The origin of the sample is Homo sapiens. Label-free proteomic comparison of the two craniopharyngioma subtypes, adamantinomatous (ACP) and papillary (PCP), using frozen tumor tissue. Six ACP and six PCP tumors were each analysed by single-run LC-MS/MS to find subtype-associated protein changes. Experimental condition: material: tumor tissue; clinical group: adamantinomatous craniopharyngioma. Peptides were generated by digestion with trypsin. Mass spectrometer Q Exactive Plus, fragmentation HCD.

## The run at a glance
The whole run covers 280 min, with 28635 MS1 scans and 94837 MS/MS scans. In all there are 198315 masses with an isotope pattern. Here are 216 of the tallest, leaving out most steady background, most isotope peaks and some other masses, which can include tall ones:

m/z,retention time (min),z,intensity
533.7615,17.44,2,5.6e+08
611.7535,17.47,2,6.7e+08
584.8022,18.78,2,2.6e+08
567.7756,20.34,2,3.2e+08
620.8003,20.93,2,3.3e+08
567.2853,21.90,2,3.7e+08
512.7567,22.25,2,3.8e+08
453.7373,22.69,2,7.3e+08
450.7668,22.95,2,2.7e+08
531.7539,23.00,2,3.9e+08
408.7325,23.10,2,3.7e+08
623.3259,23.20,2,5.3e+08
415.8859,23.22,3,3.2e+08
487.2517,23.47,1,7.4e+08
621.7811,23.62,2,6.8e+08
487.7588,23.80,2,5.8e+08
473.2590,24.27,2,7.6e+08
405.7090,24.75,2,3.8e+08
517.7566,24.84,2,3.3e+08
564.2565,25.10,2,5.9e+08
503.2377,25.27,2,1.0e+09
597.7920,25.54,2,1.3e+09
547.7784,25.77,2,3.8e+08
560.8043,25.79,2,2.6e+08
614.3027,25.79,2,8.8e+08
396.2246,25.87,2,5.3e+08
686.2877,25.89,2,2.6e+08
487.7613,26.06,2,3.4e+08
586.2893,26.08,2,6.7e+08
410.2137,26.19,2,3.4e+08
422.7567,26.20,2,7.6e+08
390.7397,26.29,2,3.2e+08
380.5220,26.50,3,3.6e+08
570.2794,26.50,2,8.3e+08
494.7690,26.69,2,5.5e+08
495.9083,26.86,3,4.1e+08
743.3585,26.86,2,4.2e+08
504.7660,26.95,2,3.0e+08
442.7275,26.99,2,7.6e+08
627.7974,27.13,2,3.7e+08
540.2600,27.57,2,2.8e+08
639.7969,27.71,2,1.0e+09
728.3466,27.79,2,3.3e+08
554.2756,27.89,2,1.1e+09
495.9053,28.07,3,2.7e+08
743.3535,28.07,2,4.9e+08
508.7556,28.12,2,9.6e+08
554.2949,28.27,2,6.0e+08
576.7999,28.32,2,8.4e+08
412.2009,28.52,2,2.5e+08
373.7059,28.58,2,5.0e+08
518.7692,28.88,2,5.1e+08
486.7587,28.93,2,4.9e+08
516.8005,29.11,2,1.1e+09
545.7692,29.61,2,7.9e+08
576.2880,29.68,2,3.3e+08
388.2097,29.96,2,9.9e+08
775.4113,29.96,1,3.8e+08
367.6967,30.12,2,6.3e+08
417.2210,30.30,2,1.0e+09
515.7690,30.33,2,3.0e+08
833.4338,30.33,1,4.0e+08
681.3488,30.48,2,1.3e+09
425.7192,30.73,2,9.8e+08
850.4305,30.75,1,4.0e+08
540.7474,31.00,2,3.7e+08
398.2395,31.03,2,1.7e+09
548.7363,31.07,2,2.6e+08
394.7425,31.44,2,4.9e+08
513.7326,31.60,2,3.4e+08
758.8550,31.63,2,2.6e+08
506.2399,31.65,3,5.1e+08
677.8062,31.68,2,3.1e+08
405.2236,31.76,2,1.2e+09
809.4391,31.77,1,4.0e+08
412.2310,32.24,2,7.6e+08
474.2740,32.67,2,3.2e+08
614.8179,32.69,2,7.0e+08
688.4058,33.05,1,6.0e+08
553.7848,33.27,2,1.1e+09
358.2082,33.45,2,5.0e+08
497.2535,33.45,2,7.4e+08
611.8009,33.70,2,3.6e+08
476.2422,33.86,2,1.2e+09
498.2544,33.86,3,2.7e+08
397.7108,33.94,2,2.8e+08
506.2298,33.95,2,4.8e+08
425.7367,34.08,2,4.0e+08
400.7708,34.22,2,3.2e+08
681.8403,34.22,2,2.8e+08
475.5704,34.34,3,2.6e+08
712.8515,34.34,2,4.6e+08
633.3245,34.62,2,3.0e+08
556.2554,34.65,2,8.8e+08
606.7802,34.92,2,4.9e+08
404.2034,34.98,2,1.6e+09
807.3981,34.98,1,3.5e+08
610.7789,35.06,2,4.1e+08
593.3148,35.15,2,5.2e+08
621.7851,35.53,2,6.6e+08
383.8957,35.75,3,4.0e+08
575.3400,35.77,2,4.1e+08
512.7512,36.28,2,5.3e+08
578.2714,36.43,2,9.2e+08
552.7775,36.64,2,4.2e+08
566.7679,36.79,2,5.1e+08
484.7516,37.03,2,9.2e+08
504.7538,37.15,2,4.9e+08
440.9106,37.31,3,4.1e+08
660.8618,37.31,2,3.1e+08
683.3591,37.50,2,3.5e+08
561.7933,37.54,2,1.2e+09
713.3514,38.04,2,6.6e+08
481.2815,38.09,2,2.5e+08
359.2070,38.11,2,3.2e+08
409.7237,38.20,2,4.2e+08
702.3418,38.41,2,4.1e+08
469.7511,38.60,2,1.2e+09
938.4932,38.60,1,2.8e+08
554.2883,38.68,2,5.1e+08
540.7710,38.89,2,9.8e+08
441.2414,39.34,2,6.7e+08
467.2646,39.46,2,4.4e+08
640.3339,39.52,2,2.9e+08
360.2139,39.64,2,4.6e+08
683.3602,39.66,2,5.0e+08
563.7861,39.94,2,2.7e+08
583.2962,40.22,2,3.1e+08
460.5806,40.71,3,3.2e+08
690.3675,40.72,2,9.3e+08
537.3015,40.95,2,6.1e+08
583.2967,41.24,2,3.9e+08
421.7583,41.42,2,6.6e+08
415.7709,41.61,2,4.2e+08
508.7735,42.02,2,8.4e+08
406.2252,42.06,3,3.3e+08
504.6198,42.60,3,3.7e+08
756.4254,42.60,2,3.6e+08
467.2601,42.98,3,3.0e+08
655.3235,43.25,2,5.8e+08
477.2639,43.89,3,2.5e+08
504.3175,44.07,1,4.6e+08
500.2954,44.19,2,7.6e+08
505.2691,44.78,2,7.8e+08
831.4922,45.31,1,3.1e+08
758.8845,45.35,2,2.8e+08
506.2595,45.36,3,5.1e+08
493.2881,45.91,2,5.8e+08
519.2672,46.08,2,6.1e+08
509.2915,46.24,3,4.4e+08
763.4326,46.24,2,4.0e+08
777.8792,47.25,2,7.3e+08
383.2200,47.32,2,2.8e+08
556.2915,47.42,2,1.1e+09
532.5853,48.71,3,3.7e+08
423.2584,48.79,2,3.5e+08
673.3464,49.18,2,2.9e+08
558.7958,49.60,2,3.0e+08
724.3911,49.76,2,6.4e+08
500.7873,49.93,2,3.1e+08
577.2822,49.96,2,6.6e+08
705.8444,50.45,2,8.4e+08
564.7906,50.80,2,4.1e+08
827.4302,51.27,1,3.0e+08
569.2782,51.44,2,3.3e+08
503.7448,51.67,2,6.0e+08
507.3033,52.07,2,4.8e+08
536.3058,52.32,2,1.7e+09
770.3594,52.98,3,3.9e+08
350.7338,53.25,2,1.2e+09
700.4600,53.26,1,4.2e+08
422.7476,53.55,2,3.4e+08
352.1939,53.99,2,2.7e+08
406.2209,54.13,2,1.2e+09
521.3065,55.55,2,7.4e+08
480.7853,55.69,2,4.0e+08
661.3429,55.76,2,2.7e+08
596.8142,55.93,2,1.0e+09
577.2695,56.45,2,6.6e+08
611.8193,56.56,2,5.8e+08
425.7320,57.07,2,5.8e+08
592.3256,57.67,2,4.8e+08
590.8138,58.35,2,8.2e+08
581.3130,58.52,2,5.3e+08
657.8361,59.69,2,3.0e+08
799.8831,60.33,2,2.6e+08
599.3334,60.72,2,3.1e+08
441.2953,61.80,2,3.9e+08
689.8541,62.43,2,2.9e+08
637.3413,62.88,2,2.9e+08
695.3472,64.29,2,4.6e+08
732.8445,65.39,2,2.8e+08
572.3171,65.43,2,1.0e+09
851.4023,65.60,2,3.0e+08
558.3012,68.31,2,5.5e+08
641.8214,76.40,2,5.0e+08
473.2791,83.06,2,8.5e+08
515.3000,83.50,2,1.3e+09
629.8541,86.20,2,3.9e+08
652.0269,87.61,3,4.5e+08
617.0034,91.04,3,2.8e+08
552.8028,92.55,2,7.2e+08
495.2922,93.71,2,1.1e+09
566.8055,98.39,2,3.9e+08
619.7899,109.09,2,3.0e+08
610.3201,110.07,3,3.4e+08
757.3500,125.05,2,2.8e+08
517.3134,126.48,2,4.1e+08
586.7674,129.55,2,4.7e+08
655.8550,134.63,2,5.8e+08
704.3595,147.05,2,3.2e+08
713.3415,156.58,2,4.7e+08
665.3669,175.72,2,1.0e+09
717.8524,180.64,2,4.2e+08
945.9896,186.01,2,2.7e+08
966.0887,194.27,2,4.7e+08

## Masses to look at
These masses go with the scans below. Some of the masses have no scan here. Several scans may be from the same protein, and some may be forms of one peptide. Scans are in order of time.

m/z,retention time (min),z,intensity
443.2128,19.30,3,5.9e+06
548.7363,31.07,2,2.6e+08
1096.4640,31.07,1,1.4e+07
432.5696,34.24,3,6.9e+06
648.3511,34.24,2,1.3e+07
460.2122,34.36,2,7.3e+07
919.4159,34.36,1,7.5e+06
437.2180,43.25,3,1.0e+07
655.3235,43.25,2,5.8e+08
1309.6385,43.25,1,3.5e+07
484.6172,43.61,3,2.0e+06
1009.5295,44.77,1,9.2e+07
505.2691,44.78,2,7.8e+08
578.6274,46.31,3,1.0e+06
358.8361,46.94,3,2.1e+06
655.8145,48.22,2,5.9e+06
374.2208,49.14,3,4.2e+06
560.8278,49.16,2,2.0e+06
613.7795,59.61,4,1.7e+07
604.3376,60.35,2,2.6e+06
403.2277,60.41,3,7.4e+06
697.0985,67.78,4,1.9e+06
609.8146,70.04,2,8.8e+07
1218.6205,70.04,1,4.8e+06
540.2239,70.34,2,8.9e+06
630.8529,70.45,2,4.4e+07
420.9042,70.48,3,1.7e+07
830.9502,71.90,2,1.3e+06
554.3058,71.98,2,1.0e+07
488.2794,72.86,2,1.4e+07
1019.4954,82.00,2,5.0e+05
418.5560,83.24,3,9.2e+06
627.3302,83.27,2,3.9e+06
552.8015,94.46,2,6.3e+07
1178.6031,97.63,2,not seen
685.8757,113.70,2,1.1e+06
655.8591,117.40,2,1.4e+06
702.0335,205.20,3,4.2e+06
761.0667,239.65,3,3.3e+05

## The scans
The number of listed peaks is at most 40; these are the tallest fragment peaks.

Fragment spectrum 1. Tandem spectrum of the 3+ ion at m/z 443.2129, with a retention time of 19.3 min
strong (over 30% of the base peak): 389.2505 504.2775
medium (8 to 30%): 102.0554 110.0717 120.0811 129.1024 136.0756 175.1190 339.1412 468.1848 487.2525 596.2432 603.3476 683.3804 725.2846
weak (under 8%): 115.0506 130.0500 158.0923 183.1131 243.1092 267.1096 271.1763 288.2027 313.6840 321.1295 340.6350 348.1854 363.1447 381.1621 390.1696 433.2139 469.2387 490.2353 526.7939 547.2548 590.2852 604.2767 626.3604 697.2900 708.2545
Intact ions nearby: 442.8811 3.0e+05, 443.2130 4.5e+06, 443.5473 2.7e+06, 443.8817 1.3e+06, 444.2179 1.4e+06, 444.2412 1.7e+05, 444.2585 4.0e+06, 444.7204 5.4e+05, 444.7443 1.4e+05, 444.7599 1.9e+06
Peak assignments: y4+ at 504.28; y3+ at 389.25; b6+ at 725.28; y1+ at 175.12; b5+ at 596.24; imm. E at 102.06; y5+ at 603.35; b4+ at 468.18; imm. H at 110.07; y4-NH3+ at 487.25; b3+ at 339.14; b6-NH3+ at 708.25; y2+ at 288.20; internal HE at 267.11; b3-H2O+ at 321.13; y1-NH3+ at 158.09; a6+ at 697.29; b6++ at 363.14; y2-NH3+ at 271.18
Assignment: SNHEQEVN(+0.98)TLR, near certain, 99%

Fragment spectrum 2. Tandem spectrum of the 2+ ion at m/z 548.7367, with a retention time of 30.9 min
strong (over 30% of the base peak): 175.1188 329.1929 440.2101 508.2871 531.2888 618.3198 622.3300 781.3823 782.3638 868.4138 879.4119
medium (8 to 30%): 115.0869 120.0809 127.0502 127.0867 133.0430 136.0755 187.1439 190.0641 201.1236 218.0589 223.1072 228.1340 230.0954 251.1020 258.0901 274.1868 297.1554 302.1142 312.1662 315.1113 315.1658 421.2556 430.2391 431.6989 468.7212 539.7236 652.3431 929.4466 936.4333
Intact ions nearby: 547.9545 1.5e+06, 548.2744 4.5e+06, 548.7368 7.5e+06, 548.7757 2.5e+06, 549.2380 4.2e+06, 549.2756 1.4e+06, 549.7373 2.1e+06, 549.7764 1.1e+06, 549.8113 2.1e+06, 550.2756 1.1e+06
Peak assignments: y7++ at 440.21; y7+ at 879.41; y6+ at 782.36; y5+ at 622.33; y1+ at 175.12; y4+ at 508.29; a1+ at 133.04; b2+ at 218.06; y8+ at 936.43; b3+ at 315.11; a2+ at 190.06; imm. F at 120.08; y3+ at 421.26; internal PC(+57.02)-CO at 230.10; y2+ at 274.19; internal PC(+57.02) at 258.09; y7-NH3++ at 431.70; y8++ at 468.72
Assignment: C(+57.02)GPC(+57.02)NSFVR, near certain, 99%

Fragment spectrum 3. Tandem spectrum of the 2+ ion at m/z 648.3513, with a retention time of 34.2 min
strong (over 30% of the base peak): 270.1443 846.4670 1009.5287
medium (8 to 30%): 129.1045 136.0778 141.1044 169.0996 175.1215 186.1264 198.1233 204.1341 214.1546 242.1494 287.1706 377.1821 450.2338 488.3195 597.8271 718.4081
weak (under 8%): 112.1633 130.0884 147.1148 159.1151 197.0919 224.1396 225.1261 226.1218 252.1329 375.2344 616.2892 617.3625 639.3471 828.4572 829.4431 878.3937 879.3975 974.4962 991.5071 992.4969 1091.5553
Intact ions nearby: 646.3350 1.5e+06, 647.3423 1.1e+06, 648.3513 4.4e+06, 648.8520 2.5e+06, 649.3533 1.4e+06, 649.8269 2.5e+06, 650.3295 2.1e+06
Peak assignments: y8+ at 1009.53; b2-NH3+ at 270.14; y7+ at 846.47; y6+ at 718.41; y1+ at 175.12; y9++ at 597.83; b3+ at 450.23; y4+ at 488.32; b2+ at 287.17; imm. Y at 136.08; y8-NH3+ at 992.50; y3+ at 375.23; y7-NH3+ at 829.44; parent-H2O++ at 639.35; y5+ at 617.36; y7-H2O+ at 828.46
Assignment: TK(+57.02)YQTELSLR, very likely, 90%

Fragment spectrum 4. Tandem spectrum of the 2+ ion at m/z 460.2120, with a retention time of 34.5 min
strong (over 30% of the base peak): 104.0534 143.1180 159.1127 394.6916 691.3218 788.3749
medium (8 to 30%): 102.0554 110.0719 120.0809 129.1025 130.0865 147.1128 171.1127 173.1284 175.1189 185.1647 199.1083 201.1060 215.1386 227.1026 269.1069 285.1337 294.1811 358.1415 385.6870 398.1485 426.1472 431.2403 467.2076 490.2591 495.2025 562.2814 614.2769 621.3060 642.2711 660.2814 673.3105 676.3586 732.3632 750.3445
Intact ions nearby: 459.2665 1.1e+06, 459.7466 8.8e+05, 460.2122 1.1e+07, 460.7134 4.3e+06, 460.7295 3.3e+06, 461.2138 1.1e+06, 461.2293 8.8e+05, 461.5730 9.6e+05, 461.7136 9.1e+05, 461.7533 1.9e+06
Peak assignments: imm. M at 104.05; y6++ at 394.69; y6+ at 788.37; y5+ at 691.32; y1-H2O+ at 129.10; y4+ at 562.28; y1+ at 147.11; internal PEMH at 495.20; imm. H at 110.07; y3+ at 431.24; y2+ at 294.18; internal PEMHF at 642.27; imm. F at 120.08; internal EMH at 398.15; internal PE-CO at 199.11; internal HF at 285.13; b3+ at 358.14; y1-NH3+ at 130.09; internal PE at 227.10; internal MH at 269.11; y6-H2O++ at 385.69; a2+ at 201.11; imm. E at 102.06; y5-H2O+ at 673.31
Assignment: MPEMHFK, near certain, 99%

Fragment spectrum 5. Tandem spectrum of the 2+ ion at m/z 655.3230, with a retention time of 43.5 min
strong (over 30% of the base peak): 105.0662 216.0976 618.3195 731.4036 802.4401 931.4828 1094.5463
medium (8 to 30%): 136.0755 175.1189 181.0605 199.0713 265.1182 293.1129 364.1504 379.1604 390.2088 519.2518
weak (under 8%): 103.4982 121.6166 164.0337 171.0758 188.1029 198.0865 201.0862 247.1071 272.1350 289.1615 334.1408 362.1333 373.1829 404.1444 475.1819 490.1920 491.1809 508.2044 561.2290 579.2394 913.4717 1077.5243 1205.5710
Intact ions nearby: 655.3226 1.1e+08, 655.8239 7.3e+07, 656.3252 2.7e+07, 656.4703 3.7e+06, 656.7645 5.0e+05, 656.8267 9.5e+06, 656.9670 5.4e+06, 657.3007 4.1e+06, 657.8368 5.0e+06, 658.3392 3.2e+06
Peak assignments: b2+ at 216.10; y9+ at 1094.55; y7+ at 802.44; y8+ at 931.48; y5+ at 618.32; y6+ at 731.40; y4+ at 519.25; imm. Y at 136.08; internal YEA at 364.15; y3+ at 390.21; internal YE at 293.11; b3+ at 379.16; b2-NH3+ at 199.07; internal YE-CO at 265.12; y1+ at 175.12; y8-H2O+ at 913.47; a2+ at 188.10; b2-H2O+ at 198.09; y2+ at 289.16; b3-NH3+ at 362.13; b4+ at 508.20; y3-NH3+ at 373.18; y9-NH3+ at 1077.52; b4-H2O+ at 490.19; b5+ at 579.24; y10-NH3+ at 1205.57; internal EA at 201.09; b4-NH3+ at 491.18; y2-NH3+ at 272.14; b5-H2O+ at 561.23
Assignment: SQYEALVETNR, near certain, 99%

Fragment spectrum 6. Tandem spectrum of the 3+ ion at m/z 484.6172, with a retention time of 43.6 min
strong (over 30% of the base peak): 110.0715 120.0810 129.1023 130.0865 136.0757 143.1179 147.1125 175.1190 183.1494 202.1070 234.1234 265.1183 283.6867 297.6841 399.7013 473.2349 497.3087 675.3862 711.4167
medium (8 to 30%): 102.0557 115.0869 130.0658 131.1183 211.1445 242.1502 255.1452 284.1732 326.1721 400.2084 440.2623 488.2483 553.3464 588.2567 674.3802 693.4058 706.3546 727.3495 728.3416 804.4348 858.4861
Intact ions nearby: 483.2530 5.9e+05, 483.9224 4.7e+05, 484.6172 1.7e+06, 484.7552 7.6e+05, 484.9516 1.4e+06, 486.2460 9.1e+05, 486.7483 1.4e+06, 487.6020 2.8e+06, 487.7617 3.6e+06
Peak assignments: imm. F at 120.08; imm. H at 110.07; y1-H2O+ at 129.10; y1+ at 147.11; b5+ at 497.31; y7+ at 711.42; b6++ at 297.68; y1-NH3+ at 130.09; y2+ at 284.17; y4+ at 440.26; y5+ at 553.35; y8+ at 858.49; y7-H2O+ at 693.41
Assignment: TGKPLPFGTLGVHK, near certain, 99%

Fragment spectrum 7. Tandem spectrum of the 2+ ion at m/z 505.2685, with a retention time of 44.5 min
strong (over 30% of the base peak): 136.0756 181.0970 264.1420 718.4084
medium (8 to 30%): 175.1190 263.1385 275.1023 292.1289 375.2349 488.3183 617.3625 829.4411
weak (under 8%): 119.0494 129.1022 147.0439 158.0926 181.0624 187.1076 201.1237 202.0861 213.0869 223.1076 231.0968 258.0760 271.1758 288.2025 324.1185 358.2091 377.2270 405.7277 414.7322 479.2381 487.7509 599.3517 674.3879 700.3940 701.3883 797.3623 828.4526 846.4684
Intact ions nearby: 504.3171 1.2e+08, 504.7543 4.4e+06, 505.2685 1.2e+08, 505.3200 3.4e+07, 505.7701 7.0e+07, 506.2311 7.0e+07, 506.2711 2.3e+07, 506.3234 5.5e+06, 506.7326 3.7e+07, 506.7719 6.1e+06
Relative to scan 3, this peptide measures about 286.17 Da lighter. The peaks in common include scan 3's y1+, y3+, y4+, y5+, y6+ and y7+.
Peak assignments: imm. Y at 136.08; y6+ at 718.41; y4+ at 488.32; y7-NH3+ at 829.44; b2+ at 292.13; y5+ at 617.36; y3+ at 375.23; y1+ at 175.12; b2-NH3+ at 275.10; y7-H2O++ at 414.73; y7+ at 846.47; y7-H2O+ at 828.45; y2+ at 288.20; internal TE at 231.10; y6-H2O+ at 700.39; y5-H2O+ at 599.35; y3-NH3+ at 358.21; y6-NH3+ at 701.39; y2-NH3+ at 271.18; y1-NH3+ at 158.09; internal TE-H2O at 213.09; internal LS at 201.12
Assignment: YQTELSLR, near certain, 99%

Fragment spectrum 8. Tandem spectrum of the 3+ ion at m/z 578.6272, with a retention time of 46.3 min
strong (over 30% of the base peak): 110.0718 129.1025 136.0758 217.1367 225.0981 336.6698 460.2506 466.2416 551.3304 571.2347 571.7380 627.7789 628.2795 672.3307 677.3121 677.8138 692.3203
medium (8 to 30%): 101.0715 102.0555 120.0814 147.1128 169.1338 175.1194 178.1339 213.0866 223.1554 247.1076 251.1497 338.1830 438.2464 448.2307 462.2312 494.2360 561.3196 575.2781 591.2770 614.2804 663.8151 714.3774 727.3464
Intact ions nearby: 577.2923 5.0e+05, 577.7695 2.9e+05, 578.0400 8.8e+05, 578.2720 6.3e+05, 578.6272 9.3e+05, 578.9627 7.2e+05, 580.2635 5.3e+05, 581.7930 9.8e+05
Peak assignments: y6+ at 692.32; y10++ at 575.28; y1+ at 175.12; b6+ at 714.38; y4+ at 462.23; y5+ at 591.28; imm. E at 102.06
Assignment: LRDSLENTLTESEAR, very likely, 90%

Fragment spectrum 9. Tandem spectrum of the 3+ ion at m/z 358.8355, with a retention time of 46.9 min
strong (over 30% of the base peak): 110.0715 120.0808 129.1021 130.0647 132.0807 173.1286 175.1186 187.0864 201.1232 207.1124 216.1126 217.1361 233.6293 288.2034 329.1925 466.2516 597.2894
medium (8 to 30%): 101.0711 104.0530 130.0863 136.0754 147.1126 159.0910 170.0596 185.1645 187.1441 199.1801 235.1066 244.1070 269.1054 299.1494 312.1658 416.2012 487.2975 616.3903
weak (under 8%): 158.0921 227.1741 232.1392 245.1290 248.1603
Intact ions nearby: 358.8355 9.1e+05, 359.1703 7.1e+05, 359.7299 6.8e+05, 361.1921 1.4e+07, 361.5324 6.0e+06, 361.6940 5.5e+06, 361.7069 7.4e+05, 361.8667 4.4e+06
Peak assignments: y3+ at 329.19; imm. H at 110.07; internal SF-CO at 207.11; imm. F at 120.08; y1+ at 175.12; a2+ at 216.11; y5+ at 597.29; y4++ at 233.63; y4+ at 466.25; imm. W at 159.09; imm. M at 104.05; internal SF at 235.11; internal MH at 269.11; b2+ at 244.11; y3-NH3+ at 312.17; y5++ at 299.15; y7++ at 416.20; y1-NH3+ at 158.09; y2+ at 232.14
Assignment: GWSFMHPGR, near certain, 99%

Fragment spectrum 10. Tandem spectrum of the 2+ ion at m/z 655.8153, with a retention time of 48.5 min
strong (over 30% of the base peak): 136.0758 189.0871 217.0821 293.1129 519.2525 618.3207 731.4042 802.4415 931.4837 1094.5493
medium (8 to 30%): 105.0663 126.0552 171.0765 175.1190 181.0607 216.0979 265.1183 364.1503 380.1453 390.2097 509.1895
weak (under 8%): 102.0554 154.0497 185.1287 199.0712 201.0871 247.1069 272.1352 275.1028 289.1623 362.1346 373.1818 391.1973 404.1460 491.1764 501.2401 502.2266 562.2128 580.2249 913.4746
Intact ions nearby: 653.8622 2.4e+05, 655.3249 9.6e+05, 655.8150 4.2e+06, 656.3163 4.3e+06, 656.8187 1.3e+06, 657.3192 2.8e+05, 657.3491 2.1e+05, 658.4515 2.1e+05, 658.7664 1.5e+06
Compared with scan 5, the neutral mass is about 0.98 Da heavier. Recurring here: scan 5's y2+, y3+, y4+, y5+, y6+, y7+, y8+ and y9+. Shifted by that mass: that scan's b2+ to 217.08, b3+ to 380.15, b4+ to 509.19, b5+ to 580.22.
Peak assignments: imm. Y at 136.08; y7+ at 802.44; y5+ at 618.32; y6+ at 731.40; b2+ at 217.08; y4+ at 519.25; y8+ at 931.48; a2+ at 189.09; internal Q(+0.98)Y at 293.11; y9+ at 1094.55; internal Q(+0.98)Y-CO at 265.12; internal YEA at 364.15; internal TN at 216.10; y3+ at 390.21; y1+ at 175.12; b3+ at 380.15; b4+ at 509.19; b5+ at 580.22; b2-H2O+ at 199.07; b4-H2O+ at 491.18; b3-H2O+ at 362.13; y2-NH3+ at 272.14; y2+ at 289.16; y8-H2O+ at 913.47; b5-H2O+ at 562.21; imm. E at 102.06; y3-NH3+ at 373.18; y4-NH3+ at 502.23; internal EA at 201.09; y4-H2O+ at 501.24; internal AL at 185.13
Assignment: SQ(+0.98)YEALVETNR, near certain, 98%

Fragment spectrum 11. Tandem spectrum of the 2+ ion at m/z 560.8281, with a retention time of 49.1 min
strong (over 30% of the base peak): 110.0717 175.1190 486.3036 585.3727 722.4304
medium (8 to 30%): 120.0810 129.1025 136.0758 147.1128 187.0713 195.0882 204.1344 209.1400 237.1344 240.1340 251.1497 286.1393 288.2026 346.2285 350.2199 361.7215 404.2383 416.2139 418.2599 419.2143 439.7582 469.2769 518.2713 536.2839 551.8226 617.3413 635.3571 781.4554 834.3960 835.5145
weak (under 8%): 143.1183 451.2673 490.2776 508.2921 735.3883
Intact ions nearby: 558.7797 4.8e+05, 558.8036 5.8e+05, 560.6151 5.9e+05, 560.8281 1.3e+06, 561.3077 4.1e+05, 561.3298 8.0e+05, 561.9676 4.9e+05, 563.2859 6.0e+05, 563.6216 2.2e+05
Peak assignments: y4+ at 486.30; y6+ at 722.43; imm. H at 110.07; y5+ at 585.37; y1+ at 175.12; parent-H2O++ at 551.82; y6++ at 361.72; b2+ at 187.07; b3+ at 286.14; y7+ at 835.51; b5+ at 536.28; b5-H2O+ at 518.27; internal LH at 251.15; internal HV at 237.13; y7++ at 418.26; internal HV-CO at 209.14; b6+ at 635.36; b6-H2O+ at 617.34; y4-NH3+ at 469.28; internal VLH at 350.22
Assignment: EGVLHVPITR, near certain, 99%

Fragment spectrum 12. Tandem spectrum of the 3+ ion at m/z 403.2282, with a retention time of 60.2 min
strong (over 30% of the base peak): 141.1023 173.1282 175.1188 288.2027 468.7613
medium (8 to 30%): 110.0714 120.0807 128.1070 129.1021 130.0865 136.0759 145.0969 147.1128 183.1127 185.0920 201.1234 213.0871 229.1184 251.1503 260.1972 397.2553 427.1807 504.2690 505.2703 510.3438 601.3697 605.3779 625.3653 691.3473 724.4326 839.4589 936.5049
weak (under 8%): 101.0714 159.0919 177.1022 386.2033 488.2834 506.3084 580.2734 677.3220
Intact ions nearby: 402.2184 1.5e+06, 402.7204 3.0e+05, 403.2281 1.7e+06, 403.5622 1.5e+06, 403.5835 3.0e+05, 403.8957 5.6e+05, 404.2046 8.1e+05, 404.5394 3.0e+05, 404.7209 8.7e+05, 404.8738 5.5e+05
Peak assignments: y8++ at 468.76; a2+ at 173.13; b2+ at 201.12; b2-H2O+ at 183.11; y1+ at 147.11; y7+ at 839.46; y6+ at 724.43; y1-H2O+ at 129.10; y5+ at 625.37; y4+ at 510.34; y1-NH3+ at 130.09; y3+ at 397.26; imm. H at 110.07; y8+ at 936.50; internal PDVD at 427.18; y2+ at 260.20; internal PDVDLH at 677.32
Assignment: VTAPDVDLHLK, near certain, 99%

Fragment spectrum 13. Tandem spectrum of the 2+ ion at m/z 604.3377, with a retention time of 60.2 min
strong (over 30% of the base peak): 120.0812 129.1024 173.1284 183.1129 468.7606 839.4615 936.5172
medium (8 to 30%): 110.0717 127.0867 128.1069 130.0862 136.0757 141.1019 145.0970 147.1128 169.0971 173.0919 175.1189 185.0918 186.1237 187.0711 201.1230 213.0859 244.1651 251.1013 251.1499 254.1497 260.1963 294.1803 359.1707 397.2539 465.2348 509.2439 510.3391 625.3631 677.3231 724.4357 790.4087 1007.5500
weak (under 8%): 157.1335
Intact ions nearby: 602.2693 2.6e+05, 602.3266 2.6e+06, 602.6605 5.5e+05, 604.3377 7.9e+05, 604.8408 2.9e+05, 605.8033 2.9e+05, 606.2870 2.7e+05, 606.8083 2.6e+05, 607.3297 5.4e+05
Same neutral mass as scan 12, in a different charge state and at about the same time. Recurring here: that scan's y2+, y3+, y4+, y5+, y6+, y7+, y8+ and y8++.
Peak assignments: b2-H2O+ at 183.11; y8++ at 468.76; y8+ at 936.52; y7+ at 839.46; y1-H2O+ at 129.10; a2+ at 173.13; b2+ at 201.12; imm. H at 110.07; b3-H2O+ at 254.15; y9+ at 1007.55; y1+ at 147.11; internal PD at 213.09; y6+ at 724.44; y5+ at 625.36; internal PDVDLH at 677.32; y4+ at 510.34; y3+ at 397.25; internal LH at 251.15; internal PD-CO at 185.09; internal AP-CO at 141.10; y2+ at 260.20; y1-NH3+ at 130.09; internal AP at 169.10; internal TA-CO at 145.10; internal TA at 173.09; a3+ at 244.17
Assignment: VTAPDVDLHLK, near certain, 99%

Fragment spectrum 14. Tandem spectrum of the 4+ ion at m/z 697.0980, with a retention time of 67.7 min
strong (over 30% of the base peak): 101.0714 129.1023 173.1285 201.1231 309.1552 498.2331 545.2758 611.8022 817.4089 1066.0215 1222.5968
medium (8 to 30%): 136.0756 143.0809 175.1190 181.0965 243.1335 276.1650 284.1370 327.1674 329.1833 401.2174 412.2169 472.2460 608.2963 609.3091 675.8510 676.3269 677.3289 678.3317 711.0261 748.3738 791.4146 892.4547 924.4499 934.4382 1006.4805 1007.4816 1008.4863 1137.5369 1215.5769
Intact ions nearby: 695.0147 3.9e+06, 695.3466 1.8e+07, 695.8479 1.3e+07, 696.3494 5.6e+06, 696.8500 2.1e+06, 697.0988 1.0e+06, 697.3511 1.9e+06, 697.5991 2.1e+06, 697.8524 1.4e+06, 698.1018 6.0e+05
Peak assignments: a2+ at 173.13; y15++ at 817.41; y15+++ at 545.28; imm. Q at 101.07; b2+ at 201.12; y11+ at 1222.60; internal PWVD at 498.23; y19++ at 1066.02; internal QPT-H2O at 309.16; y11++ at 611.80; y18-H2O++ at 1008.49; y1+ at 175.12; b3+ at 329.18; internal QPT at 327.17; internal PW at 284.14; y5+ at 609.31; y12++ at 675.85; y3+ at 401.22; y4+ at 472.25; internal PGEK at 412.22; y17++ at 924.45
Assignment: TVQPTQPWVDPGEKPLAC(+57.02)TAHAPER, very likely, 90%

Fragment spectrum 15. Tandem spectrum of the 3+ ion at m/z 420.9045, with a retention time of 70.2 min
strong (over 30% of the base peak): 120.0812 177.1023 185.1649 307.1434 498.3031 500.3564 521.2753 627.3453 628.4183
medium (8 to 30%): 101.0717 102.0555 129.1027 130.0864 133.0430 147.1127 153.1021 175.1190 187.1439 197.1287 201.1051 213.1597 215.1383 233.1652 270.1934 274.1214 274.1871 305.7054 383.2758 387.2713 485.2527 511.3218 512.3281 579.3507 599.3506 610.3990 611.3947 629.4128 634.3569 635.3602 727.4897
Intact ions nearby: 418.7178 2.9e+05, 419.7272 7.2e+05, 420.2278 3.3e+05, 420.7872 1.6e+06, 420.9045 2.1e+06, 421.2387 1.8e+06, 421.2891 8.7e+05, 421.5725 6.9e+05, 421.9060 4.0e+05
Peak assignments: b5+ at 627.35; b4+ at 498.30; y2+ at 307.14; y4+ at 521.28; imm. C(cam) at 133.04; a5+ at 599.35; y1+ at 147.11; y1-H2O+ at 129.10; b3+ at 383.28; imm. E at 102.06; b2+ at 270.19; y5+ at 634.36; y1-NH3+ at 130.09
Assignment: RILDELTLC(+57.02)K, near certain, 99%

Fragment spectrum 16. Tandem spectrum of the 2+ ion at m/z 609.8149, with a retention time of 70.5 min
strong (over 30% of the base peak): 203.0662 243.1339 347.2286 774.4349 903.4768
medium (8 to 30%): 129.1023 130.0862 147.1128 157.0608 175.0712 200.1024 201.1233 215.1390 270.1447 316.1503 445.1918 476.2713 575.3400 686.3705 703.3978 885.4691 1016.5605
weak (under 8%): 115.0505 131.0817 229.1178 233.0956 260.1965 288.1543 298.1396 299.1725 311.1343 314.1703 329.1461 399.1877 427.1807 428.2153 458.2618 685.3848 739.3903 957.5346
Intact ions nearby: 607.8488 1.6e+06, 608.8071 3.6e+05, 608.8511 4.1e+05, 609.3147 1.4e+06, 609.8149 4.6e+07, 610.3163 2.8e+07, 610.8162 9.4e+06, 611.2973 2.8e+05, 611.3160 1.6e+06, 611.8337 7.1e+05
Peak assignments: y7+ at 774.43; y8+ at 903.48; b2+ at 203.07; internal LE at 243.13; y3+ at 347.23; b3+ at 316.15; y5+ at 575.34; y6+ at 703.40; y4+ at 476.27; internal LE-CO at 215.14; a2+ at 175.07; y1+ at 147.11; y9+ at 1016.56; internal SL at 201.12; y8-H2O+ at 885.47; y6-NH3+ at 686.37; internal AQ at 200.10; y1-H2O+ at 129.10; b4+ at 445.19; y1-NH3+ at 130.09; internal DL at 229.12; internal EAQ-H2O at 311.13; y4-H2O+ at 458.26; y2+ at 260.20; b3-H2O+ at 298.14; b4-H2O+ at 427.18; y6-H2O+ at 685.38; internal LEA at 314.17; internal EAQV at 428.22; internal EAQ at 329.15; internal AQV at 299.17; a3+ at 288.15
Assignment: SDLEAQVESLK, near certain, 99%

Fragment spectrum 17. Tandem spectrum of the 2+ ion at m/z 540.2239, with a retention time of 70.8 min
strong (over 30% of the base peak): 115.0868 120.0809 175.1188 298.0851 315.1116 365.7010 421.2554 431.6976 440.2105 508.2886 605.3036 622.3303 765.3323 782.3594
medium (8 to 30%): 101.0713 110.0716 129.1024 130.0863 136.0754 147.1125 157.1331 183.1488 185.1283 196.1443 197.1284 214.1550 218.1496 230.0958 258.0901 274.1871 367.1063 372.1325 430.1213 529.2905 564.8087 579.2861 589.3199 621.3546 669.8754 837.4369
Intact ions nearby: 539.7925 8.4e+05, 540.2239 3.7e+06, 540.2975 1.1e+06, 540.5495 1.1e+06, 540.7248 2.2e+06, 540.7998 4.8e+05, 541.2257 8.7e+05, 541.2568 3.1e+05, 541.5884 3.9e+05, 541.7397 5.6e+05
Relative to scan 2, this peptide measures about 17.03 Da lighter. The peaks in common include scan 2's y1+, y2+, y3+, y4+, y5+, y6+ and y7++. Shifted by that mass: scan 2's b3+ to 298.09.
Peak assignments: y5+ at 622.33; y1+ at 175.12; y4+ at 508.29; internal GPC(+57.02) at 315.11; b3+ at 298.09; y6+ at 782.36; y5-NH3+ at 605.30; y7++ at 440.21; y7-NH3++ at 431.70; y6-NH3+ at 765.33; imm. F at 120.08; y3+ at 421.26; y2+ at 274.19; internal PC(+57.02) at 258.09; internal PC(+57.02)-CO at 230.10; internal PC(+57.02)N at 372.13
Assignment: C(+39.99)GPC(+57.02)NSFVR, likely, 75% or anything else, long shot, 25%

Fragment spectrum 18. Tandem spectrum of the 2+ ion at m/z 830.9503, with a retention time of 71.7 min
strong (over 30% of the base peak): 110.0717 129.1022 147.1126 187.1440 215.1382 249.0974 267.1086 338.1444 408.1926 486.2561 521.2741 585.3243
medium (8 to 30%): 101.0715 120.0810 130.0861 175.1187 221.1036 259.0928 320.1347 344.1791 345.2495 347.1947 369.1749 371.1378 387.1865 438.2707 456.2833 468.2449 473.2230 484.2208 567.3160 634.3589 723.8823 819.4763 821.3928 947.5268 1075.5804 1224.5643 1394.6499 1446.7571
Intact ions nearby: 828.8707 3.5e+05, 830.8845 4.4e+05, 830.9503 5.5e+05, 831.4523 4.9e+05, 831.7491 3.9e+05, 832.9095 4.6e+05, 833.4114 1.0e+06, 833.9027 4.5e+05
Peak assignments: a2+ at 187.14; y1+ at 147.11; b2+ at 215.14; y3+ at 408.19; y1-H2O+ at 129.10; y4+ at 521.27; y11++ at 723.88; y8+ at 1075.58; y11+ at 1446.76; b4+ at 473.22; y5+ at 634.36; b3+ at 344.18; y1-NH3+ at 130.09; y6+ at 819.48; y7+ at 947.53; imm. Q at 101.07
Assignment: TIEELQQK(+57.02)ILC(+57.02)TK, very likely, 90%

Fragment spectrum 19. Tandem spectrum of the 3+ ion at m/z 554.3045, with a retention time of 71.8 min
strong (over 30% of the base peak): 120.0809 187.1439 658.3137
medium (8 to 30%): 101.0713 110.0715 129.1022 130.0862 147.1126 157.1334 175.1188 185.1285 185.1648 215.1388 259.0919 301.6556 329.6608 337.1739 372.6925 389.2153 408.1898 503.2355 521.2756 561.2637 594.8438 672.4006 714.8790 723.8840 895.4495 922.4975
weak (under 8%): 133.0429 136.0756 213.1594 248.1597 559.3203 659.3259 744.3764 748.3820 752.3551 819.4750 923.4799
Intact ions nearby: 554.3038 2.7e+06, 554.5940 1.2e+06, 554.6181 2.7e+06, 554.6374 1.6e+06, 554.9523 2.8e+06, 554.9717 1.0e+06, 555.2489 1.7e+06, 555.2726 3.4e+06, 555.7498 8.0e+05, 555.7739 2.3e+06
Same neutral mass as scan 18, at another charge and at about the same time. Recurring here: scan 18's b2+, y1+, y3+, y4+, y6+ and y11++.
Peak assignments: a2+ at 187.14; b2+ at 215.14; y11++ at 723.88; y1+ at 147.11; imm. Q at 101.07; y1-H2O+ at 129.10; y4+ at 521.28; y1-NH3+ at 130.09; y11-H2O++ at 714.88; y3+ at 408.19; y9++ at 594.84; y2+ at 248.16; imm. C(cam) at 133.04; y6+ at 819.48
Assignment: TIEELQQK(+57.02)ILC(+57.02)TK, likely, 75% or anything else, long shot, 25%

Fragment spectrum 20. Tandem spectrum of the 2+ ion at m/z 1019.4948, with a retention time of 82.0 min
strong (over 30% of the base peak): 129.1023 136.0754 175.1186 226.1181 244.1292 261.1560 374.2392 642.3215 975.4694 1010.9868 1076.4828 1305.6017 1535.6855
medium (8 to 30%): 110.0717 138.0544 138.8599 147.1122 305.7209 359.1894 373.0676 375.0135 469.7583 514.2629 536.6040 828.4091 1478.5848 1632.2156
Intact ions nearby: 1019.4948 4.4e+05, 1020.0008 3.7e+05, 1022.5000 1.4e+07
Peak assignments: y2+ at 261.16; y1-H2O+ at 129.10; b7+ at 975.47; y3+ at 374.24; y2-NH3+ at 244.13; b5+ at 642.32; parent-NH3++ at 1010.99; b4+ at 514.26; b6+ at 828.41; y1+ at 147.11
Assignment: REVEQWFTTQTEELNK, near certain, 99%

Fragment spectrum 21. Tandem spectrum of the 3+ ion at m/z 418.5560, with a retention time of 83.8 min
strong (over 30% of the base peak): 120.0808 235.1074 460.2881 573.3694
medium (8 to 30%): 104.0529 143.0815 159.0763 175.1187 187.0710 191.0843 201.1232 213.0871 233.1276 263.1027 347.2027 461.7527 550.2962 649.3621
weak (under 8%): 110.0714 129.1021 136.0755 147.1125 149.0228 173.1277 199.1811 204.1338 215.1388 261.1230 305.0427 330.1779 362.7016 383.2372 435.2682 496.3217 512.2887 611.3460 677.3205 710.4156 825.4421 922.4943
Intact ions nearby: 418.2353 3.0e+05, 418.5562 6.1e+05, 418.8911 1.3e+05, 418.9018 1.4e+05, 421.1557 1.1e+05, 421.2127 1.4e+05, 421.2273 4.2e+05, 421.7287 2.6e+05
Peak assignments: y8++ at 461.75; y6-NH3++ at 347.20; b2+ at 201.12; imm. M at 104.05; a2+ at 173.13; y8+ at 922.49; y6+ at 710.42; y4+ at 496.32; imm. H at 110.07; internal PDVDLH at 677.32; y5+ at 611.35; y1-H2O+ at 129.10; y7+ at 825.44; y1+ at 147.11; y3+ at 383.24
Assignment: ISMPDVDLHVK, near certain, 99%

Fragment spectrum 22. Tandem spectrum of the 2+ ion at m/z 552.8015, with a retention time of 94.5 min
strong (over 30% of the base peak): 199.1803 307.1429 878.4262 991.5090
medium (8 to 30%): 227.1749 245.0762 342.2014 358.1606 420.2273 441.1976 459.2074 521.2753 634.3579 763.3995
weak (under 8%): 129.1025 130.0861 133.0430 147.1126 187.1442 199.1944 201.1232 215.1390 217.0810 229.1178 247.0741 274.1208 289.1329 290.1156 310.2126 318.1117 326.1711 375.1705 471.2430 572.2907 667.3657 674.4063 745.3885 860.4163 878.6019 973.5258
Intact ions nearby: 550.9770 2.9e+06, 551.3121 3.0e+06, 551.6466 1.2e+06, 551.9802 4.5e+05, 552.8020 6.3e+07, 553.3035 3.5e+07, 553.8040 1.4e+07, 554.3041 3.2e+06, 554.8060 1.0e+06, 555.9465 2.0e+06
Against scan 15, this peptide measures about 156.10 Da lighter. The peaks in common include scan 15's y1+, y2+, y4+ and y5+. Shifted by that mass: scan 15's b3+ to 227.17 (b2+ here), b4+ to 342.20 (b3+ here), b5+ to 471.24 (b4+ here).
Peak assignments: a2+ at 199.18; y7+ at 878.43; y2+ at 307.14; y8+ at 991.51; y4+ at 521.28; b2+ at 227.17; y3+ at 420.23; y6+ at 763.40; y5+ at 634.36; internal LDE at 358.16; internal DELT at 459.21; internal DE at 245.08; b3+ at 342.20; y1+ at 147.11; internal LD at 229.12; imm. C(cam) at 133.04; y2-H2O+ at 289.13; internal LC(+57.02) at 274.12; y1-H2O+ at 129.10; y6-H2O+ at 745.39; internal LT at 215.14; y7-H2O+ at 860.42; b4+ at 471.24; y2-NH3+ at 290.12; internal LD-CO at 201.12; internal DE-CO at 217.08; y1-NH3+ at 130.09; internal TLC(+57.02) at 375.17; b6-H2O+ at 667.37; internal LT-CO at 187.14
Assignment: ILDELTLC(+57.02)K, near certain, 99%

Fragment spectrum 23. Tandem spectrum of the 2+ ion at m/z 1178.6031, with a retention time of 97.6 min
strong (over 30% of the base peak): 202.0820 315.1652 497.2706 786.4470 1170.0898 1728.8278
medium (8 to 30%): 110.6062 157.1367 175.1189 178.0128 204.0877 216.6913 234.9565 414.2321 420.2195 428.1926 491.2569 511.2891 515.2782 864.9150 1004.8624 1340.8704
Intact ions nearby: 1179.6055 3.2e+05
Peak assignments: b3+ at 315.17; y17+ at 1728.83; b2+ at 202.08; b5-H2O+ at 497.27; parent-NH3++ at 1170.09; y5+ at 491.26; y4+ at 420.22; y1+ at 175.12; y17++ at 864.92; b5+ at 515.28; b4+ at 414.23
Assignment: SNIVTIGTDSAIC(+57.02)HTPVVAGTSR, very likely, 90%

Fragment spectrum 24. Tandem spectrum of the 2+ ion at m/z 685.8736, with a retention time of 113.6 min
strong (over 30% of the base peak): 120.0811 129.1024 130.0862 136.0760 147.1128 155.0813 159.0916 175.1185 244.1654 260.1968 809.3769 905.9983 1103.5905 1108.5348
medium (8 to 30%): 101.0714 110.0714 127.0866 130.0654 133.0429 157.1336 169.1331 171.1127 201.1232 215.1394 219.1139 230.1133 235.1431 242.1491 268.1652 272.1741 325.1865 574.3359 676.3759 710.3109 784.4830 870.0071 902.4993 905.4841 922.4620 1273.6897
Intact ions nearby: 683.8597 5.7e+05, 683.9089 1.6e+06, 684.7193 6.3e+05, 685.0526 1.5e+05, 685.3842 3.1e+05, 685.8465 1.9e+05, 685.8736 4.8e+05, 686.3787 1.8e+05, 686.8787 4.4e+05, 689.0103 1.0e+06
Peak assignments: imm. W at 159.09; b2+ at 155.08; y1+ at 147.11; y1-H2O+ at 129.10; y2+ at 260.20; y12+ at 1103.59; y1-NH3+ at 130.09; b3+ at 268.17; y5+ at 574.34; b4+ at 325.19; y14+ at 1273.69; a2+ at 127.09; internal GLA at 242.15
Assignment: PGLGGSSGLAGAWLK, near certain, 99%

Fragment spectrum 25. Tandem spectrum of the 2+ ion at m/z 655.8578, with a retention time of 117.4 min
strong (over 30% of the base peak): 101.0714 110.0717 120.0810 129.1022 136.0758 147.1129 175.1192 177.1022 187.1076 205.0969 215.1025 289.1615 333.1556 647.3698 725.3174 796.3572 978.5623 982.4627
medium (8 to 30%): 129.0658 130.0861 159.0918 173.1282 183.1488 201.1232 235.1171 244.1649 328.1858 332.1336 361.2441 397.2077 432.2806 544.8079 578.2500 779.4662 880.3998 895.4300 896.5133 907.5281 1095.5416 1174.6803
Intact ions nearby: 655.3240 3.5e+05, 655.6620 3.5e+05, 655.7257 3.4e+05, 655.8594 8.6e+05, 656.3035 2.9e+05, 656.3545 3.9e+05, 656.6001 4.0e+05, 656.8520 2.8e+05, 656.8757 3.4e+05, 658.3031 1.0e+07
Peak assignments: imm. F at 120.08; imm. Q at 101.07; a2+ at 177.10; y1-H2O+ at 129.10; y9+ at 978.56; y1+ at 147.11; b2+ at 205.10; b3+ at 333.16; y7+ at 779.47; y4+ at 432.28; y8+ at 907.53; y10-H2O++ at 544.81; y3+ at 361.24; y1-NH3+ at 130.09
Assignment: GFQAQSFIATLK, near certain, 99%

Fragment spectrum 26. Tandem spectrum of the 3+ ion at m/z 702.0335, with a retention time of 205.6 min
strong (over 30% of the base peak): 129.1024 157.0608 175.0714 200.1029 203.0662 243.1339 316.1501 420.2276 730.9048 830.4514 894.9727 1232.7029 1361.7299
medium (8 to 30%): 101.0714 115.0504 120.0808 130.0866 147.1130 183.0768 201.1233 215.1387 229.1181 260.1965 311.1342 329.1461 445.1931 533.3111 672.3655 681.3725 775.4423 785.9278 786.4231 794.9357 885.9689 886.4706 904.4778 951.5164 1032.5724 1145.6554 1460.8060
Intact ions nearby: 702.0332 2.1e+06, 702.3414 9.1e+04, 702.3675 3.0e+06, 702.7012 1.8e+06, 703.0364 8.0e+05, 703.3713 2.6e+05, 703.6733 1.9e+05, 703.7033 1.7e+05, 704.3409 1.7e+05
Peak assignments: y14++ at 830.45; y15++ at 894.97; b2+ at 203.07; internal AQ at 200.10; a2+ at 175.07; b3+ at 316.15; internal LE at 243.13; y12++ at 730.90; y1-H2O+ at 129.10; y11+ at 1361.73; y3+ at 420.23; y10+ at 1232.70; y7+ at 904.48; y8+ at 1032.57; internal SL at 201.12; y13++ at 794.94; y1+ at 147.11; y13-NH3++ at 786.42; internal LE-CO at 215.14; y2+ at 260.20; y16++ at 951.52; y7-H2O+ at 886.47; y11++ at 681.37; internal DL at 229.12; y4+ at 533.31; imm. Q at 101.07; internal EAQ-H2O at 311.13; y13-H2O++ at 785.93; internal EAQ at 329.15; y12+ at 1460.81; y9+ at 1145.66; y15-H2O++ at 885.97; y11-H2O++ at 672.37; b4+ at 445.19; y1-NH3+ at 130.09; y6+ at 775.44
Assignment: SDLEAQVESLKEELLC(+57.02)LK, toss-up, 50% or SDLEAQVESLKEELIC(+57.02)LK, toss-up, 50%
The I/L forms fit the peaks equally well.

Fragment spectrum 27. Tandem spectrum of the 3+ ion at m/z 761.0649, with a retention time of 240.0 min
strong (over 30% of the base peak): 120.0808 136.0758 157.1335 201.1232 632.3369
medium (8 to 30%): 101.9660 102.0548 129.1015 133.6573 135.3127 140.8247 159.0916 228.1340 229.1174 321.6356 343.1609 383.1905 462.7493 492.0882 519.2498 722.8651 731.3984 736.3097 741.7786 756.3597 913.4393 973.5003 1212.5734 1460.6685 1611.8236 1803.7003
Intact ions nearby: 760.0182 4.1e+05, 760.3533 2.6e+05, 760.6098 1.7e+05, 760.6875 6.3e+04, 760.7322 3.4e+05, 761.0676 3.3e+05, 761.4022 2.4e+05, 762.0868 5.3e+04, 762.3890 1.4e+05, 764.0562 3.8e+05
Peak assignments: no ion series assigned
Assignment: unassigned

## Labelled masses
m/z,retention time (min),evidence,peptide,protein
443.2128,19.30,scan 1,SNHEQEVN(+0.98)TLR,KRT31 (or a close relative)
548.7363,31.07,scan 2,C(+57.02)GPC(+57.02)NSFVR,KRT31 (or a close relative)
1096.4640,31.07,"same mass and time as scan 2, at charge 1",C(+57.02)GPC(+57.02)NSFVR,KRT31 (or a close relative)
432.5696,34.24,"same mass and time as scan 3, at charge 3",TK(+57.02)YQTELSLR,KRT31 (or a close relative)
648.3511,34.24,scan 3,TK(+57.02)YQTELSLR,KRT31 (or a close relative)
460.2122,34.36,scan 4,MPEMHFK,AHNAK
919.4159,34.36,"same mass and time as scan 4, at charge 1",MPEMHFK,AHNAK
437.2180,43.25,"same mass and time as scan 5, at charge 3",SQYEALVETNR,KRT31 (or a close relative)
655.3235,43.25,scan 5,SQYEALVETNR,KRT31 (or a close relative)
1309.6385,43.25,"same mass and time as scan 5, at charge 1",SQYEALVETNR,KRT31 (or a close relative)
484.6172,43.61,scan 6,TGKPLPFGTLGVHK,LIG3
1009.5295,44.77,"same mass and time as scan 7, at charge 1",YQTELSLR,KRT31 (or a close relative)
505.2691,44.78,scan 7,YQTELSLR,KRT31 (or a close relative)
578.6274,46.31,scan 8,LRDSLENTLTESEAR,KRT31 (or a close relative)
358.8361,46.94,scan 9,GWSFMHPGR,PLOD2
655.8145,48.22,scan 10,SQ(+0.98)YEALVETNR,KRT31 (or a close relative)
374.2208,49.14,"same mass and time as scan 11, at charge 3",EGVLHVPITR,FRAS1
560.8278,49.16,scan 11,EGVLHVPITR,FRAS1
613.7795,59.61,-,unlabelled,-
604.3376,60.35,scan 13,VTAPDVDLHLK,AHNAK
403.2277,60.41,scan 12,VTAPDVDLHLK,AHNAK
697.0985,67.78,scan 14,TVQPTQPWVDPGEKPLAC(+57.02)TAHAPER,FRAS1
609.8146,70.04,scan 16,SDLEAQVESLK,KRT31 (or a close relative)
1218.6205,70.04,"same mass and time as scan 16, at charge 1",SDLEAQVESLK,KRT31 (or a close relative)
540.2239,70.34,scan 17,C(+39.99)GPC(+57.02)NSFVR (uncertain),"KRT31 (or a close relative), if the peptide is right"
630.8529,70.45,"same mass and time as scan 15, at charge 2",RILDELTLC(+57.02)K,KRT31 (or a close relative)
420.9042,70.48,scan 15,RILDELTLC(+57.02)K,KRT31 (or a close relative)
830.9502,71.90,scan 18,TIEELQQK(+57.02)ILC(+57.02)TK,KRT31 (or a close relative)
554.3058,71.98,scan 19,TIEELQQK(+57.02)ILC(+57.02)TK (uncertain),"KRT31 (or a close relative), if the peptide is right"
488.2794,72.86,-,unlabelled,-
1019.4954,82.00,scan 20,REVEQWFTTQTEELNK,KRT31 (or a close relative)
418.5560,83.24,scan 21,ISMPDVDLHVK,AHNAK
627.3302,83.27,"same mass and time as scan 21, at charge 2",ISMPDVDLHVK,AHNAK
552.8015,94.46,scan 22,ILDELTLC(+57.02)K,KRT31 (or a close relative)
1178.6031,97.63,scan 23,SNIVTIGTDSAIC(+57.02)HTPVVAGTSR,FRAS1
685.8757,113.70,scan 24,PGLGGSSGLAGAWLK,MGMT
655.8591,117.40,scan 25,GFQAQSFIATLK,FRAS1
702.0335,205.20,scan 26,SDLEAQVESLKEELLC(+57.02)LK (I or L uncertain),KRT31 (or a close relative)
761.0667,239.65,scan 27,unlabelled,-

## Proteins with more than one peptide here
- Scans 1, 2, 3, 5, 7, 8, 10, 15, 16, 18, 20, 22 and 26: 12 peptides of Keratin, type I cuticular Ha1 (KRT31, Q15323). These scans cover residues 109-121, 143-152, 164-202, 230-256, 292-306 and 408-416 of its 416 residues. 7 of the peptides could also come from a close relative. Scans 17 and 19 may belong here too.
- Scans 4, 12, 13 and 21: 3 peptides of Neuroblast differentiation-associated protein AHNAK (AHNAK, Q09666). These scans cover residues 697-707, 1185-1191 and 4916-4926 of its 5890 residues.
- Scans 11, 14, 23 and 25: 4 peptides of Extracellular matrix organizing protein FRAS1 (FRAS1, Q86XX4). These scans cover residues 2930-2939, 3288-3322 and 3614-3638 of its 4008 residues.